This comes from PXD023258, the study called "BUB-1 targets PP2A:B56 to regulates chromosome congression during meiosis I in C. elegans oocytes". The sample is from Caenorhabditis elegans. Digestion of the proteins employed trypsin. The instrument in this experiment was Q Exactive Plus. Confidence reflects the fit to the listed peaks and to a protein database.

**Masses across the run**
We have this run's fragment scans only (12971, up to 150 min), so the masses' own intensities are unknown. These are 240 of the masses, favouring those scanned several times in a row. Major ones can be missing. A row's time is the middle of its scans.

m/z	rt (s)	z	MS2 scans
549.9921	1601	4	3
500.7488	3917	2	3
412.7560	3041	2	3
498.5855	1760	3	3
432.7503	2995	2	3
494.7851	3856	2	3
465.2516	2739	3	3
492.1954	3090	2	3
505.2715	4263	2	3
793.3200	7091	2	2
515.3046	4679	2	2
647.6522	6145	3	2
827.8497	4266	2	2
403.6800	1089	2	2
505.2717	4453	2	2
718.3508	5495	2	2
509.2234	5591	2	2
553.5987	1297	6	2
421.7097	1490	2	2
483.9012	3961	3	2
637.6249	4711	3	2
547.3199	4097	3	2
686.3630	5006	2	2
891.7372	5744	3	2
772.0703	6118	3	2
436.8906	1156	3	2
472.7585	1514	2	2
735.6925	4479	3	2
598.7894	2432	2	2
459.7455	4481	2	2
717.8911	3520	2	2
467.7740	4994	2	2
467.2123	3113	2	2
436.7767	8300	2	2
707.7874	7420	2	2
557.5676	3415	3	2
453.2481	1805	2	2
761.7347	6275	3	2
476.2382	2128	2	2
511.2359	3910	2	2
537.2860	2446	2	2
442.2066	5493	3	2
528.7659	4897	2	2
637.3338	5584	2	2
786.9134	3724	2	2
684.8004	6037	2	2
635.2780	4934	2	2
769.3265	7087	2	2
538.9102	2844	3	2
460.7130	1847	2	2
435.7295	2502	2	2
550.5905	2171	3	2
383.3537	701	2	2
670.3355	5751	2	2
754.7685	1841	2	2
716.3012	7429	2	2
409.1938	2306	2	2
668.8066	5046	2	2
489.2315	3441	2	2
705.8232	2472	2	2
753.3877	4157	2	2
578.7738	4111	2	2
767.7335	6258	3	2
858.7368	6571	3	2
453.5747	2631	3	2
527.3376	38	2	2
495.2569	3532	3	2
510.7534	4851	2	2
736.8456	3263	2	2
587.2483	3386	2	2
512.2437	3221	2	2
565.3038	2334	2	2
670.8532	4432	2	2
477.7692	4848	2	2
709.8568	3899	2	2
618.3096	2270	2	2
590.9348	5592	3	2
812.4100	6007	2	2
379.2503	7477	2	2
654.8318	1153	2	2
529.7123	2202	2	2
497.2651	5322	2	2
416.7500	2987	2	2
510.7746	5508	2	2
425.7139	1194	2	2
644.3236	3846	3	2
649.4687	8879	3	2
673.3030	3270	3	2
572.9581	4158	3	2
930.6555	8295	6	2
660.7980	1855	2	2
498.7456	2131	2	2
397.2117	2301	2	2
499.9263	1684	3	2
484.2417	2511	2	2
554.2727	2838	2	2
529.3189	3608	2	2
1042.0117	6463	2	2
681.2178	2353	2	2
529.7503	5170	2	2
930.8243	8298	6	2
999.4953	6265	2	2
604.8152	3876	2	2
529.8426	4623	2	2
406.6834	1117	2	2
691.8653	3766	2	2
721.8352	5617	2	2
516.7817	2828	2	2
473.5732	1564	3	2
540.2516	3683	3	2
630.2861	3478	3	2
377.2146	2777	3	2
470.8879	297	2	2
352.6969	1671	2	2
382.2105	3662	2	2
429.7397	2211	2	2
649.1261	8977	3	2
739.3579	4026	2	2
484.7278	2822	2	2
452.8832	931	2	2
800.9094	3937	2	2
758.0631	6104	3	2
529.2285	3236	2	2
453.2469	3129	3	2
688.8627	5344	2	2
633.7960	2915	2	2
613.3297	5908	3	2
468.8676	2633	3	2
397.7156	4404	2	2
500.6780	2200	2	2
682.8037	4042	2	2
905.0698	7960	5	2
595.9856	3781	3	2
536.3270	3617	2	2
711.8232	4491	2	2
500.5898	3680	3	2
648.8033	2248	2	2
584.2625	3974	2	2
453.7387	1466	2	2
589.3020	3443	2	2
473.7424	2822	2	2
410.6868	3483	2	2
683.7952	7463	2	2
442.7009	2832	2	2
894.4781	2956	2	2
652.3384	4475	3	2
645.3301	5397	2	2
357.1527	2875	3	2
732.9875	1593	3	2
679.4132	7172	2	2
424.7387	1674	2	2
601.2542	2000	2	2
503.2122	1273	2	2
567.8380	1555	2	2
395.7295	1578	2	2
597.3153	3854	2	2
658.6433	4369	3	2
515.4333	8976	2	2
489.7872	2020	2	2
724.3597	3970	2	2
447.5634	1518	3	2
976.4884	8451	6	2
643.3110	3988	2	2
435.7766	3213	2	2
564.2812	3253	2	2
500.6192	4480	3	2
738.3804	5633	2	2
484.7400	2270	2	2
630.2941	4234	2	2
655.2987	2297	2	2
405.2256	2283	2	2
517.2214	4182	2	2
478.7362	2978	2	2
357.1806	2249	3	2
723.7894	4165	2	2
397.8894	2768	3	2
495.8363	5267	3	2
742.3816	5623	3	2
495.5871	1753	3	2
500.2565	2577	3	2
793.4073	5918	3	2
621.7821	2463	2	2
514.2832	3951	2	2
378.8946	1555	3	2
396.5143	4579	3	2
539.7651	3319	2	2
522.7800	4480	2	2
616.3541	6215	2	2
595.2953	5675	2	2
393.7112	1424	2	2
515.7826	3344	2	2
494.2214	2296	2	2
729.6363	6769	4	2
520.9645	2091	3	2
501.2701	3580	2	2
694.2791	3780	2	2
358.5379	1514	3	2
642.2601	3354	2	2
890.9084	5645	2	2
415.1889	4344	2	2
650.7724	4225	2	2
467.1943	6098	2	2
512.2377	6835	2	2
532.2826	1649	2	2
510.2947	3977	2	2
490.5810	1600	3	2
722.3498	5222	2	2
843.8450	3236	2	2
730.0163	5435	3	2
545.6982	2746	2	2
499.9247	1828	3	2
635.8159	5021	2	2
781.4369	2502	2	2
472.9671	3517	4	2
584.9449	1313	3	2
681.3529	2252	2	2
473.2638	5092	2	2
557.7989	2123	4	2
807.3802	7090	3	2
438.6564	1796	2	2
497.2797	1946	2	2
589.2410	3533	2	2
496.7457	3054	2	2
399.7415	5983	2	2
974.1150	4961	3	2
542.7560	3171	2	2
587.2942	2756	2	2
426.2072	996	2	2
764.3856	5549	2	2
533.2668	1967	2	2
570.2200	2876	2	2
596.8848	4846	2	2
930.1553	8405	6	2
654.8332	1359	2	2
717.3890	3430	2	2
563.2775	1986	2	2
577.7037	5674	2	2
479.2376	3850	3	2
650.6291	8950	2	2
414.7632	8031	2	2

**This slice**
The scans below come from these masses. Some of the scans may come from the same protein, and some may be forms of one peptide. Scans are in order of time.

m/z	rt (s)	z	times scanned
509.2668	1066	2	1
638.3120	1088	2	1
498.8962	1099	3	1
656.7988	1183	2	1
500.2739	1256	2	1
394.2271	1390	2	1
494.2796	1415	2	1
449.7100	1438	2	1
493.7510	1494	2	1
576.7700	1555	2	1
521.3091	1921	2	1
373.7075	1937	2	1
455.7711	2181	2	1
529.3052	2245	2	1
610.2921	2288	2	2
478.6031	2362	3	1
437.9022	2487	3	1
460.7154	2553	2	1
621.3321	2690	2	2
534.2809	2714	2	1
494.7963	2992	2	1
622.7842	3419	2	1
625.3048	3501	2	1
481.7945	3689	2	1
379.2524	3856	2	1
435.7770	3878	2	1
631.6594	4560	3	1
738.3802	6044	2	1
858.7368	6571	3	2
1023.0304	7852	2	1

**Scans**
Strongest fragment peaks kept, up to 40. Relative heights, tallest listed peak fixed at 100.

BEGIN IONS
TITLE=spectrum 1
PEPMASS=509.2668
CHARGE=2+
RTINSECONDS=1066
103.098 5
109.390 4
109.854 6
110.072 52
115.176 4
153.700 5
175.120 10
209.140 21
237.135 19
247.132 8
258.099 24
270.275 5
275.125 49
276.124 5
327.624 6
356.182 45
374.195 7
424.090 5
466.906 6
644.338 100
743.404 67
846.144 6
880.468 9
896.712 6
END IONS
Putative peptide: HHVPSGVER (0.85); else anything else (0.15)
From: Myosin motor domain-containing protein (hum-4, Q20456)
Explained peaks: 110.072 immonium H, 175.120 y1, 209.140 HV-CO internal, 237.135 HV internal, 247.132 a2, 275.125 b2, 356.182 b3-H2O, 374.195 b3, 644.338 y6, 743.404 y7, 880.468 y8

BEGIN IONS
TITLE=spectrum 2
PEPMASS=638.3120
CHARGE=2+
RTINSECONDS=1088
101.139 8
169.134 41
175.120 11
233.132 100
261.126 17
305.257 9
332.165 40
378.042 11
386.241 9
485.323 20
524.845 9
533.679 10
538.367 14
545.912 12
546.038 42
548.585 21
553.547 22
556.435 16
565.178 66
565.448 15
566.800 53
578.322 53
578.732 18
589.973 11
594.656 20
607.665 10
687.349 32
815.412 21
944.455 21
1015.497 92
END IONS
Putative peptide: M[Oxidation]IAEQQQQQR (0.99)
From: Egg-laying defective protein 27 (egl-27, Q09228)
Explained peaks: 175.120 y1, 233.132 a2, 261.126 b2, 332.165 b3, 687.349 y5, 815.412 y6, 944.455 y7, 1015.497 y8

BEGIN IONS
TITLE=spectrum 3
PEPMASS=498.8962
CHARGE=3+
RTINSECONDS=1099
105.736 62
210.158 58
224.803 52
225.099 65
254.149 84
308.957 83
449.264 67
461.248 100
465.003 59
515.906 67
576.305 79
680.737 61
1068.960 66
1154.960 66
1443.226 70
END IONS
Putative peptide: SHYNSQNSLNSDK via the M+1 peak (0.55); else anything else (0.45)
From: RRM domain-containing protein (CELE_H05C05.1, H2L0A8), if the peptide is right
Explained peaks: 225.099 b2, 576.305 y5

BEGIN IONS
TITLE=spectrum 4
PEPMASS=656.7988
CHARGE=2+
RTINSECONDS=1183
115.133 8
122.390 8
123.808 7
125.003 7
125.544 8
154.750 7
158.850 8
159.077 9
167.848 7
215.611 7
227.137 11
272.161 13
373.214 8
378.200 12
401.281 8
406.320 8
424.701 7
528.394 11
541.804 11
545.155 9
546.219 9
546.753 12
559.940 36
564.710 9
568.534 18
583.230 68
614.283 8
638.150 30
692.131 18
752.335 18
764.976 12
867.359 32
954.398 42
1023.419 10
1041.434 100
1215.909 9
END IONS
Putative peptide: TGISSN[Deamidated]GTSESGSK (0.90)
From: Protein transport protein sec-16A.1 (sec-16A.1, P34643)
Explained peaks: 159.077 b2, 272.161 b3, 378.200 y4, 752.335 y8, 867.359 y9, 954.398 y10, 1023.419 y11-H2O, 1041.434 y11

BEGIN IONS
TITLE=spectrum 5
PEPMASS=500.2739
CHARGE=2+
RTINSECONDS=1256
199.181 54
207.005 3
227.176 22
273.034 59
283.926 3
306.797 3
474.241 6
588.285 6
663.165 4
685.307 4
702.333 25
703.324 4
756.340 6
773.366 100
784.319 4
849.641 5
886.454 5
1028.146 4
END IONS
Putative peptide: LLANNNNAR (0.99)
From: THO complex subunit 2 (CELE_T21B10.3, Q22624)
Explained peaks: 199.181 a2, 227.176 b2, 474.241 y4, 588.285 y5, 685.307 y6-NH3, 702.333 y6, 756.340 y7-NH3, 773.366 y7, 886.454 y8

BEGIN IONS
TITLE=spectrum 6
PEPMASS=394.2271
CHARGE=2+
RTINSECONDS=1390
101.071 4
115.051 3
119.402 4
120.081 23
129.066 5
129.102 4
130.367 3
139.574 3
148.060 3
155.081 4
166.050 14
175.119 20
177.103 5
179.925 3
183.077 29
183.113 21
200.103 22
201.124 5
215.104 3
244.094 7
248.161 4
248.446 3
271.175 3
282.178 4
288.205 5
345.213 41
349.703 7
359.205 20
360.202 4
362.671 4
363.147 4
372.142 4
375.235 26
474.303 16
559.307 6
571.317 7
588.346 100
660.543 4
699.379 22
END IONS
Putative peptide: AQNVSLR (0.98)
From: Coatomer subunit alpha (copa-1, Q9N4H7)
Explained peaks: 101.071 immonium Q, 175.119 y1, 183.077 b2-NH3, 183.113 SL-H2O internal, 200.103 b2, 201.124 SL internal, 271.175 y2-NH3, 288.205 y2, 349.703 y6-H2O++, 375.235 y3, 474.303 y4, 571.317 y5-NH3, 588.346 y5, 699.379 y6-NH3

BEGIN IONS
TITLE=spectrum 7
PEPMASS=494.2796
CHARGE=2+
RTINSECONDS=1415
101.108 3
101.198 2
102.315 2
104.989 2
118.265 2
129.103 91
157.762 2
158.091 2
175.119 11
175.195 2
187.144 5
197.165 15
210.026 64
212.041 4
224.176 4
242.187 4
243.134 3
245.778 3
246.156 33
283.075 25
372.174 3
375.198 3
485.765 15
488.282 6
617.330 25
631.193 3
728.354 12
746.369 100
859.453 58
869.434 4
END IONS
Putative peptide: KIEEIEAR (0.99)
From: Protein transport protein sec-16A.1 (sec-16A.1, P34643)
Explained peaks: 101.108 a1, 158.091 y1-NH3, 175.119 y1, 224.176 b2-H2O, 242.187 b2, 243.134 IE internal, 246.156 y2, 372.174 IEE internal, 375.198 y3, 485.765 prec-NH3++, 488.282 y4, 617.330 y5, 728.354 y6-H2O, 746.369 y6, 859.453 y7

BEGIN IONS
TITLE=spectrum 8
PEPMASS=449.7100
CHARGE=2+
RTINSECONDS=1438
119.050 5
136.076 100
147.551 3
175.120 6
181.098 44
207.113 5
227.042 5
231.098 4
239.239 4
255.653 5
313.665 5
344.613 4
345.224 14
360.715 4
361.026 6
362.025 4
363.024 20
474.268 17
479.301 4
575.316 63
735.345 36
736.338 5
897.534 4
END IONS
Putative peptide: YC[Carbamidomethyl]TEVAR (0.99)
From: Protein transport protein sec-16A.1 (sec-16A.1, P34643)
Explained peaks: 136.076 immonium Y, 175.120 y1, 231.098 TE internal, 345.224 y3, 474.268 y4, 575.316 y5, 735.345 y6

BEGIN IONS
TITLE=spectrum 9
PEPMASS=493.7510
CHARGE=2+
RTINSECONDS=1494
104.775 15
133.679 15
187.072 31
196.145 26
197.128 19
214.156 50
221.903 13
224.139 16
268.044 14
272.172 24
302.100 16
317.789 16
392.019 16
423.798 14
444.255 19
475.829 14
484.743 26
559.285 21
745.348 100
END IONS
Putative peptide: QIGEDTAPR (0.99)
From: PDZ domain-containing protein (afd-1, M1ZJY5)
Explained peaks: 187.072 GE internal, 214.156 a2, 224.139 b2-H2O, 272.172 y2, 302.100 GED internal, 444.255 y4, 484.743 prec-H2O++, 559.285 y5, 745.348 y7

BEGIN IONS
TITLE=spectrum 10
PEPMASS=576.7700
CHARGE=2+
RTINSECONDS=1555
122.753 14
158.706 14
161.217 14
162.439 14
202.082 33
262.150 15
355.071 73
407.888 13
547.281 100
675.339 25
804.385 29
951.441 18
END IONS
Putative peptide: SNFEQPTSSR (0.99)
From: THO complex subunit 2 (CELE_T21B10.3, Q22624)
Explained peaks: 202.082 b2, 262.150 y2, 547.281 y5, 675.339 y6, 804.385 y7, 951.441 y8

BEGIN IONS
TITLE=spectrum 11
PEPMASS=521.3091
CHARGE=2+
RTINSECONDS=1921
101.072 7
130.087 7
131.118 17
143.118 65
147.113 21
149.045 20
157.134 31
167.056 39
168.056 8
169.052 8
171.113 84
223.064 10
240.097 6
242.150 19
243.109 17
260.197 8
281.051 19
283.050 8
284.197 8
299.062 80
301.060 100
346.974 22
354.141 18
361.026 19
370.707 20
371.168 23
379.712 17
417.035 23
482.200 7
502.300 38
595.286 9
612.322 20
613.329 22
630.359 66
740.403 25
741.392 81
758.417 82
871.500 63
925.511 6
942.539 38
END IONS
Putative peptide: VAIQQNQIK (0.99)
From: Egg-laying defective protein 27 (egl-27, Q09228)
Explained peaks: 101.072 immonium Q, 130.087 y1-NH3, 143.118 a2, 147.113 y1, 171.113 b2, 242.150 IQ internal, 243.109 QN internal, 260.197 y2, 284.197 b3, 371.168 QQN internal, 379.712 y6++, 502.300 y4, 613.329 y5-NH3, 630.359 y5, 741.392 y6-NH3, 758.417 y6, 871.500 y7, 925.511 y8-NH3, 942.539 y8

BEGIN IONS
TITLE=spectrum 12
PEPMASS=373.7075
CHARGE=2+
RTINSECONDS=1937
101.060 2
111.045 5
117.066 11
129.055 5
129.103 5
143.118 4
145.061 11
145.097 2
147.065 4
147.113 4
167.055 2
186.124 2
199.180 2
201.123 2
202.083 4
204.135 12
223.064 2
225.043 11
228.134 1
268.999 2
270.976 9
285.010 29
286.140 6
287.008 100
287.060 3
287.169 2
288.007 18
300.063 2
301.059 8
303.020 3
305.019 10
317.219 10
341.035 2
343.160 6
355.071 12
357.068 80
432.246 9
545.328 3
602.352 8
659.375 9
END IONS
Putative peptide: SGGLDIGK (0.99)
From: THO complex subunit 2 (CELE_T21B10.3, Q22624)
Explained peaks: 117.066 a2, 129.103 y1-H2O, 145.061 b2, 147.113 y1, 186.124 y2-H2O, 202.083 b3, 204.135 y2, 317.219 y3, 432.246 y4, 545.328 y5, 602.352 y6, 659.375 y7

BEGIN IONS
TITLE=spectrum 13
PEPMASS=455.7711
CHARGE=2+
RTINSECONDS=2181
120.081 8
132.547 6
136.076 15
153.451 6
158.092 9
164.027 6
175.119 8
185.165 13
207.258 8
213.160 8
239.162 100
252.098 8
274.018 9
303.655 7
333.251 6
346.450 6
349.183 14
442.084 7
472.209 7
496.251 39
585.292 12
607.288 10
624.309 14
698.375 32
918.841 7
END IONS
Putative peptide: VLLIC[Carbamidomethyl]HR (0.85); else anything else (0.15)
From: Myosin motor domain-containing protein (hum-4, Q20456)
Explained peaks: 158.092 y1-NH3, 175.119 y1, 185.165 a2, 213.160 b2, 472.209 y3, 585.292 y4, 698.375 y5

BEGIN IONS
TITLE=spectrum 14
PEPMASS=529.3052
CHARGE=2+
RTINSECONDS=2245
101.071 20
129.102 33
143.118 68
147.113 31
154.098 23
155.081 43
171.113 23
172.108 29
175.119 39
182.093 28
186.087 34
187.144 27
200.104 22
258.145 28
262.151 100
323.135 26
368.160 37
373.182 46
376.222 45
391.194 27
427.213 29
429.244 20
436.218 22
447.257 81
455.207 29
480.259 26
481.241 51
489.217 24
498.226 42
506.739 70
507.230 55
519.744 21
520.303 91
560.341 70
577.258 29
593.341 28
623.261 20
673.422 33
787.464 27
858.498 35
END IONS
Putative peptide: QAANLLATQK (0.99)
From: PDZ domain-containing protein (afd-1, M1ZJY5)
Explained peaks: 101.071 a1, 129.102 y1-H2O, 147.113 y1, 172.108 a2, 182.093 b2-H2O, 186.087 AN internal, 200.104 b2, 258.145 y2-NH3, 368.160 b4-NH3, 376.222 y3, 429.244 y4-H2O, 447.257 y4, 480.259 b5-H2O, 481.241 b5-NH3, 520.303 prec-H2O++, 560.341 y5, 593.341 b6-H2O, 673.422 y6, 787.464 y7, 858.498 y8

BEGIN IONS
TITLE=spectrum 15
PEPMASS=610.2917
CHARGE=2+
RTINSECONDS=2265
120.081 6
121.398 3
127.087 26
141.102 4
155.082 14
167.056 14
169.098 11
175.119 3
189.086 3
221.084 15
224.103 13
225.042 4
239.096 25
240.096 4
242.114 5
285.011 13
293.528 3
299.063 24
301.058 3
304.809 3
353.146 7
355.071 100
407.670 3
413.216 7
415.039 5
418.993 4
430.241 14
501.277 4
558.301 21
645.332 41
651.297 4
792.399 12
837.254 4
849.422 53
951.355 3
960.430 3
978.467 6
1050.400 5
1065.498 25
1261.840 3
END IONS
Putative peptide: GPSEGFSGAPSAR (0.99)
From: Protein transport protein sec-16A.1 (sec-16A.1, P34643)
Explained peaks: 120.081 immonium F, 127.087 a2, 141.102 AP-CO internal, 155.082 b2, 169.098 AP internal, 175.119 y1, 224.103 b3-H2O, 242.114 b3, 353.146 b4-H2O, 413.216 y4-NH3, 430.241 y4, 501.277 y5, 558.301 y6, 645.332 y7, 792.399 y8, 849.422 y9, 978.467 y10, 1065.498 y11

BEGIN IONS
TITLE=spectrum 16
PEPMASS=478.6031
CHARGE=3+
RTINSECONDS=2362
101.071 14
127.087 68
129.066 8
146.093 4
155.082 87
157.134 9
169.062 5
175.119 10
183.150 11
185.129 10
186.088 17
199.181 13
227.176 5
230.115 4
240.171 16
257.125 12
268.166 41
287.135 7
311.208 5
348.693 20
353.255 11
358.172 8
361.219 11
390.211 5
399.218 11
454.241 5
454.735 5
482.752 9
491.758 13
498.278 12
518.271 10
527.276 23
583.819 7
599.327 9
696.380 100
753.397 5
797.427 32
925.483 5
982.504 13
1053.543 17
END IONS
Putative peptide: GPLIAGQTPTHSVR (0.99)
From: Protein transport protein sec-16A.1 (sec-16A.1, P34643)
Explained peaks: 101.071 immonium Q, 127.087 a2, 129.066 AG internal, 155.082 b2, 157.134 IA-CO internal, 175.119 y1, 185.129 IA internal, 186.088 GQ internal, 199.181 LI-CO internal, 227.176 LI internal, 230.115 QT internal, 240.171 a3, 257.125 AGQ internal, 268.166 b3, 287.135 GQT internal, 348.693 y6++, 358.172 AGQT internal, 361.219 y3, 390.211 y7-H2O++, 399.218 y7++, 454.241 y8-H2O++, 454.735 y8-NH3++, 482.752 y9-H2O++, 491.758 y9++, 498.278 y4, 518.271 y10-H2O++, 527.276 y10++, 583.819 y11++, 599.327 y5, 696.380 y6, 797.427 y7, 925.483 y8, 982.504 y9, 1053.543 y10

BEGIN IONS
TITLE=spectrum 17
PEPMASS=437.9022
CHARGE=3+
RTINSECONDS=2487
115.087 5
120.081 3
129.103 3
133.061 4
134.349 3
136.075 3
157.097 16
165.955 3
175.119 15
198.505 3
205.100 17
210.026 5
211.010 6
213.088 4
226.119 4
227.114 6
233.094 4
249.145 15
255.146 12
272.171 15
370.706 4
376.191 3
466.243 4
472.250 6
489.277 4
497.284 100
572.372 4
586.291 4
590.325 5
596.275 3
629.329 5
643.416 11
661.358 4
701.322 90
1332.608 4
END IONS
Putative peptide: SRLDNDIPQPR via the M+1 peak (0.99)
From: Protein transport protein sec-16A.1 (sec-16A.1, P34643)
Explained peaks: 175.119 y1, 226.119 PQ internal, 227.114 b2-NH3, 249.145 y4++, 255.146 y2-NH3, 272.171 y2, 472.250 b4, 497.284 y4, 586.291 b5, 701.322 b6

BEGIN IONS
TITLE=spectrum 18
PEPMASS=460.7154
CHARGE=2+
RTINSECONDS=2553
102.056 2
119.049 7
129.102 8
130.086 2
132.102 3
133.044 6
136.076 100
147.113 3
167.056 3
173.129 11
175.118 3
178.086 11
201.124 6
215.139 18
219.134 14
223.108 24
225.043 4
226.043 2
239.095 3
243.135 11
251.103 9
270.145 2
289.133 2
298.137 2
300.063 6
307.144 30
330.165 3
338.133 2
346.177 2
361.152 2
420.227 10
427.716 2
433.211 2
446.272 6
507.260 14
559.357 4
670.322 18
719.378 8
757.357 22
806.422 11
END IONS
Putative peptide: YSYSLC[Carbamidomethyl]K (0.99)
From: THO complex subunit 2 (CELE_T21B10.3, Q22624)
Explained peaks: 129.102 y1-H2O, 130.086 y1-NH3, 133.044 immonium C(cam), 136.076 immonium Y, 147.113 y1, 173.129 SL-CO internal, 201.124 SL internal, 223.108 a2, 251.103 b2, 289.133 y2-H2O, 307.144 y2, 338.133 SYS internal, 361.152 SLC[Carbamidomethyl] internal, 420.227 y3, 507.260 y4, 670.322 y5, 757.357 y6

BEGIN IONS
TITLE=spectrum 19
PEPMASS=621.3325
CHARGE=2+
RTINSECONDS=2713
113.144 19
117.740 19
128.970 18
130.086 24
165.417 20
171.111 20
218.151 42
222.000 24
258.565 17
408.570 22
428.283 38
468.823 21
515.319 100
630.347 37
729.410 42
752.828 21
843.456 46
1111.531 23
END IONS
Putative peptide: LGNNNVDSPLAK (0.99)
From: Protein transport protein sec-16A.1 (sec-16A.1, P34643)
Explained peaks: 130.086 y1-NH3, 171.111 b2, 218.151 y2, 428.283 y4, 515.319 y5, 630.347 y6, 729.410 y7, 843.456 y8, 1111.531 y11-NH3

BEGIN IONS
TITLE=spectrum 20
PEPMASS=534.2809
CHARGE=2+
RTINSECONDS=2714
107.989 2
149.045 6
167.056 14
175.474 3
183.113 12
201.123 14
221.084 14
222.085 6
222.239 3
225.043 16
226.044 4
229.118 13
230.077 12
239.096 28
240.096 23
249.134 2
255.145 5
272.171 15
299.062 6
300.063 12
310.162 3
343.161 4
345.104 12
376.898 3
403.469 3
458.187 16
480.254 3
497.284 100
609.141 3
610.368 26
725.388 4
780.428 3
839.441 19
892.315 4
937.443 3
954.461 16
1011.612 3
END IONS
Putative peptide: LDNDIPQPR (0.99)
From: Protein transport protein sec-16A.1 (sec-16A.1, P34643)
Explained peaks: 201.123 a2, 229.118 b2, 230.077 DN internal, 255.145 y2-NH3, 272.171 y2, 343.161 b3, 345.104 DND internal, 458.187 b4, 480.254 y4-NH3, 497.284 y4, 610.368 y5, 725.388 y6, 839.441 y7, 937.443 y8-NH3, 954.461 y8

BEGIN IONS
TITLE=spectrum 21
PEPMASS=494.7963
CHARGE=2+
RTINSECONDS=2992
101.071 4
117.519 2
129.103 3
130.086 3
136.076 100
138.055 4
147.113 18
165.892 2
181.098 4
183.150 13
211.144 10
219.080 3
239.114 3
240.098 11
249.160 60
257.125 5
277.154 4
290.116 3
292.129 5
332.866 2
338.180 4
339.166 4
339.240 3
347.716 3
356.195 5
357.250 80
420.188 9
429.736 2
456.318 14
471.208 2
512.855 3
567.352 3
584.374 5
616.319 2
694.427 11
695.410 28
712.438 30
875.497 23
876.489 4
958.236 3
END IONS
Putative peptide: LYQQVPIK (0.99)
From: THO complex subunit 2 (CELE_T21B10.3, Q22624)
Explained peaks: 101.071 immonium Q, 129.103 y1-H2O, 130.086 y1-NH3, 136.076 immonium Y, 147.113 y1, 183.150 PI-CO internal, 211.144 PI internal, 249.160 a2, 257.125 QQ internal, 277.154 b2, 292.129 YQ internal, 339.240 y3-H2O, 356.195 QQV internal, 357.250 y3, 420.188 YQQ internal, 429.736 y7-NH3++, 456.318 y4, 567.352 y5-NH3, 584.374 y5, 695.410 y6-NH3, 712.438 y6, 875.497 y7

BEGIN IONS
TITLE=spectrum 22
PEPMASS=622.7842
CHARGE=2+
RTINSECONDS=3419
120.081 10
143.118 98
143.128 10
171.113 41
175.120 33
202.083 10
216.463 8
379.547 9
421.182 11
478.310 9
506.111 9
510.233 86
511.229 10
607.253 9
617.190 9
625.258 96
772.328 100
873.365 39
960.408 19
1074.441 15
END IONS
Putative peptide: GLNSTFN[Deamidated]GYDR (0.99)
From: Protein transport protein sec-16A.1 (sec-16A.1, P34643)
Explained peaks: 120.081 immonium F, 143.118 a2, 171.113 b2, 175.120 y1, 202.083 NS internal, 510.233 y4, 607.253 y5-H2O, 625.258 y5, 772.328 y6, 960.408 y8, 1074.441 y9

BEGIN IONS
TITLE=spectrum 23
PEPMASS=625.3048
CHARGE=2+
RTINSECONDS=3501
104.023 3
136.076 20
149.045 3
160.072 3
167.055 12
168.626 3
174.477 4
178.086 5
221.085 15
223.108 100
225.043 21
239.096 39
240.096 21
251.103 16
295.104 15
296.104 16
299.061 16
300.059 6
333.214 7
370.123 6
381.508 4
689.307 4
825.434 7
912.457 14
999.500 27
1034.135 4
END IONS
Putative peptide: SYSSSYLESVK (0.90)
From: THO complex subunit 2 (CELE_T21B10.3, Q22624)
Explained peaks: 136.076 immonium Y, 223.108 a2, 251.103 b2, 333.214 y3, 825.434 y7, 912.457 y8, 999.500 y9

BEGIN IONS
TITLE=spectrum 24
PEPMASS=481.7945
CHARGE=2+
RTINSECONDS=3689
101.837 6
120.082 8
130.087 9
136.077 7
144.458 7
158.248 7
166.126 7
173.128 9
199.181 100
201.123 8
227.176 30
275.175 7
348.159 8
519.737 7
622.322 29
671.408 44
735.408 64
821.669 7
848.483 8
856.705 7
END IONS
Putative peptide: LIISM[Oxidation]LQK via the M+1 peak (0.99)
From: THO complex subunit 2 (CELE_T21B10.3, Q22624)
Explained peaks: 130.087 y1-NH3, 173.128 IS-CO internal, 199.181 a2, 201.123 IS internal, 227.176 b2, 275.175 y2, 348.159 ISM[Oxidation] internal, 622.322 y5, 671.408 y6-CH4SO, 735.408 y6, 848.483 y7

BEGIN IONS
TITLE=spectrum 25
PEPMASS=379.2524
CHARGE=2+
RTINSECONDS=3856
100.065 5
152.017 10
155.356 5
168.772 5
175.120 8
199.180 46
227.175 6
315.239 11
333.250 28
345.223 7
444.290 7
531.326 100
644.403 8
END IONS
Putative peptide: LISVLGR (0.99)
From: protein kinase C (pkn-1, A0A4V0ILM7)
Explained peaks: 175.120 y1, 199.180 a2, 227.175 b2, 345.223 y3, 444.290 y4, 531.326 y5, 644.403 y6

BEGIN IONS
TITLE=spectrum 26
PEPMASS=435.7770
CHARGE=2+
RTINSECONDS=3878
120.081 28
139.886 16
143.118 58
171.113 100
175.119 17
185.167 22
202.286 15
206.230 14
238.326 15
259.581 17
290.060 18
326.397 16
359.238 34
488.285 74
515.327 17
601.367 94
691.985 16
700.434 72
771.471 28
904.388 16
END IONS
Putative peptide: VAVIELAR (0.99)
From: Myosin motor domain-containing protein (hum-4, Q20456)
Explained peaks: 143.118 a2, 171.113 b2, 175.119 y1, 359.238 y3, 488.285 y4, 601.367 y5, 700.434 y6, 771.471 y7

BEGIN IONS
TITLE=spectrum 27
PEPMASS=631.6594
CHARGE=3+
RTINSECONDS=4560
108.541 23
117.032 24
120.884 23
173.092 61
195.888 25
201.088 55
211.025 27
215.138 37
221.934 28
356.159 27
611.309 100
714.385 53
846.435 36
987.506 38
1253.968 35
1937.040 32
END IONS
Putative peptide: AELEINPHLC[Carbamidomethyl]PQSLNR via the M+2 peak (0.85); else anything else (0.15)
From: Egg-laying defective protein 27 (egl-27, Q09228)
Explained peaks: 173.092 a2, 201.088 b2, 611.309 y10++, 714.385 y6, 987.506 y8

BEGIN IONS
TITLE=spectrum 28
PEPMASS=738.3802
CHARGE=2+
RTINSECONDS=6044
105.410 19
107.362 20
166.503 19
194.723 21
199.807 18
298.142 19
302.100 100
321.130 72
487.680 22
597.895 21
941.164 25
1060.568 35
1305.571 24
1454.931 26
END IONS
Putative peptide: ADDIPEISLNLM[Oxidation]K via the M+1 peak (0.60); else anything else (0.40)
From: Egg-laying defective protein 27 (egl-27, Q09228), if the peptide is right
Explained peaks: 302.100 b3, 1060.568 y9

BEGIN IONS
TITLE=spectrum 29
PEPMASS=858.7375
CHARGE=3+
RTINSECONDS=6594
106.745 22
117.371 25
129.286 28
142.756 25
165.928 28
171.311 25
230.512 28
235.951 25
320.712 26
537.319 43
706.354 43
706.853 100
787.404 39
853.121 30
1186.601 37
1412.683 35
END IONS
Putative peptide: SELDDLWDTSPPSNQTSYPPAPR via the M+1 peak (0.55); else anything else (0.45)
From: Protein transport protein sec-16A.1 (sec-16A.1, P34643), if the peptide is right
Explained peaks: 537.319 y5, 706.354 y13++, 706.853 y13++ iso1, 787.404 y7

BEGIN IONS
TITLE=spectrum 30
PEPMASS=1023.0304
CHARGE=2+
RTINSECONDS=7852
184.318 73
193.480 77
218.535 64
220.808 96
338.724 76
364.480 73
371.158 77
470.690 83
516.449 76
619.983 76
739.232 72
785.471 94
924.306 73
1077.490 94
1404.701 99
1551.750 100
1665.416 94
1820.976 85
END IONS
Putative peptide: VTGPDVATLLTNASEELGEK via the M+1 peak (0.50); else anything else (0.50)
From: Protein transport protein sec-16A.1 (sec-16A.1, P34643), if the peptide is right
Explained peaks: 1077.490 y10, 1404.701 y13

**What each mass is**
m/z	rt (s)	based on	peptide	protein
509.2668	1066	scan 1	HHVPSGVER	hum-4
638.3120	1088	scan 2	M[Oxidation]IAEQQQQQR	egl-27
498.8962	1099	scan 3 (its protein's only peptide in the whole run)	SHYNSQNSLNSDK via the M+1 peak (uncertain)	RRM domain-containing protein (H2L0A8), if the peptide is right (rests on one peptide)
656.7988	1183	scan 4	TGISSN[Deamidated]GTSESGSK	sec-16A.1
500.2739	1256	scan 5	LLANNNNAR	THO complex subunit 2 (Q22624)
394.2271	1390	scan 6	AQNVSLR	copa-1
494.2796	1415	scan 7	KIEEIEAR	sec-16A.1
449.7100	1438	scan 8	YC[Carbamidomethyl]TEVAR	sec-16A.1
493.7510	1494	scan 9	QIGEDTAPR	afd-1
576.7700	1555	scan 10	SNFEQPTSSR	THO complex subunit 2 (Q22624)
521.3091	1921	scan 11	VAIQQNQIK	egl-27
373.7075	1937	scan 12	SGGLDIGK	THO complex subunit 2 (Q22624)
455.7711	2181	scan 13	VLLIC[Carbamidomethyl]HR	hum-4
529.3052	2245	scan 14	QAANLLATQK	afd-1
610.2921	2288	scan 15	GPSEGFSGAPSAR	sec-16A.1
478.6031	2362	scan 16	GPLIAGQTPTHSVR	sec-16A.1
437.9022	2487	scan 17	SRLDNDIPQPR via the M+1 peak	sec-16A.1
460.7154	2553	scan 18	YSYSLC[Carbamidomethyl]K	THO complex subunit 2 (Q22624)
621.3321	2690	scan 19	LGNNNVDSPLAK	sec-16A.1
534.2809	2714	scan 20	LDNDIPQPR	sec-16A.1
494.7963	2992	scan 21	LYQQVPIK	THO complex subunit 2 (Q22624)
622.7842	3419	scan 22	GLNSTFN[Deamidated]GYDR	sec-16A.1
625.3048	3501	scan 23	SYSSSYLESVK	THO complex subunit 2 (Q22624)
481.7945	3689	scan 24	LIISM[Oxidation]LQK via the M+1 peak	THO complex subunit 2 (Q22624)
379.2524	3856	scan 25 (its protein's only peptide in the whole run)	LISVLGR	pkn-1 (rests on one peptide)
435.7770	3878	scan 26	VAVIELAR	hum-4
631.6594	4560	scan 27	AELEINPHLC[Carbamidomethyl]PQSLNR via the M+2 peak	egl-27
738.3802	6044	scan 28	ADDIPEISLNLM[Oxidation]K via the M+1 peak (uncertain)	egl-27, if the peptide is right
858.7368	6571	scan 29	SELDDLWDTSPPSNQTSYPPAPR via the M+1 peak (uncertain)	sec-16A.1, if the peptide is right
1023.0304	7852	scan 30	VTGPDVATLLTNASEELGEK via the M+1 peak (uncertain)	sec-16A.1, if the peptide is right

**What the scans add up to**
- Scans 1, 13 and 26: 3 peptides of Myosin motor domain-containing protein (hum-4, Q20456). These scans cover residues 1507-1515, 1855-1862 and 2150-2156 of its 2577 residues.
- Scans 2, 11 and 27: 3 peptides of Egg-laying defective protein 27 (egl-27, Q09228). These scans cover residues 147-162, 787-795 and 899-908 of its 1129 residues. Scan 28 may belong here too.
- Scans 4, 7, 8, 15, 16, 17, 19, 20 and 22: 9 peptides of Protein transport protein sec-16A.1 (sec-16A.1, P34643). These scans cover residues 56-66, 94-104, 116-128, 435-448, 512-525, 571-578, 721-732 and 760-766 of its 1232 residues. Scans 29 and 30 may belong here too.
- Scans 5, 10, 12, 18, 21, 23 and 24: 7 peptides of THO complex subunit 2 (CELE_T21B10.3, Q22624). These scans cover residues 133-139, 488-496, 681-696, 708-718, 837-844 and 945-954 of its 1184 residues.
- Scans 9 and 14: 2 peptides of PDZ domain-containing protein (afd-1, M1ZJY5). These scans cover residues 378-387 and 1221-1229 of its 1252 residues.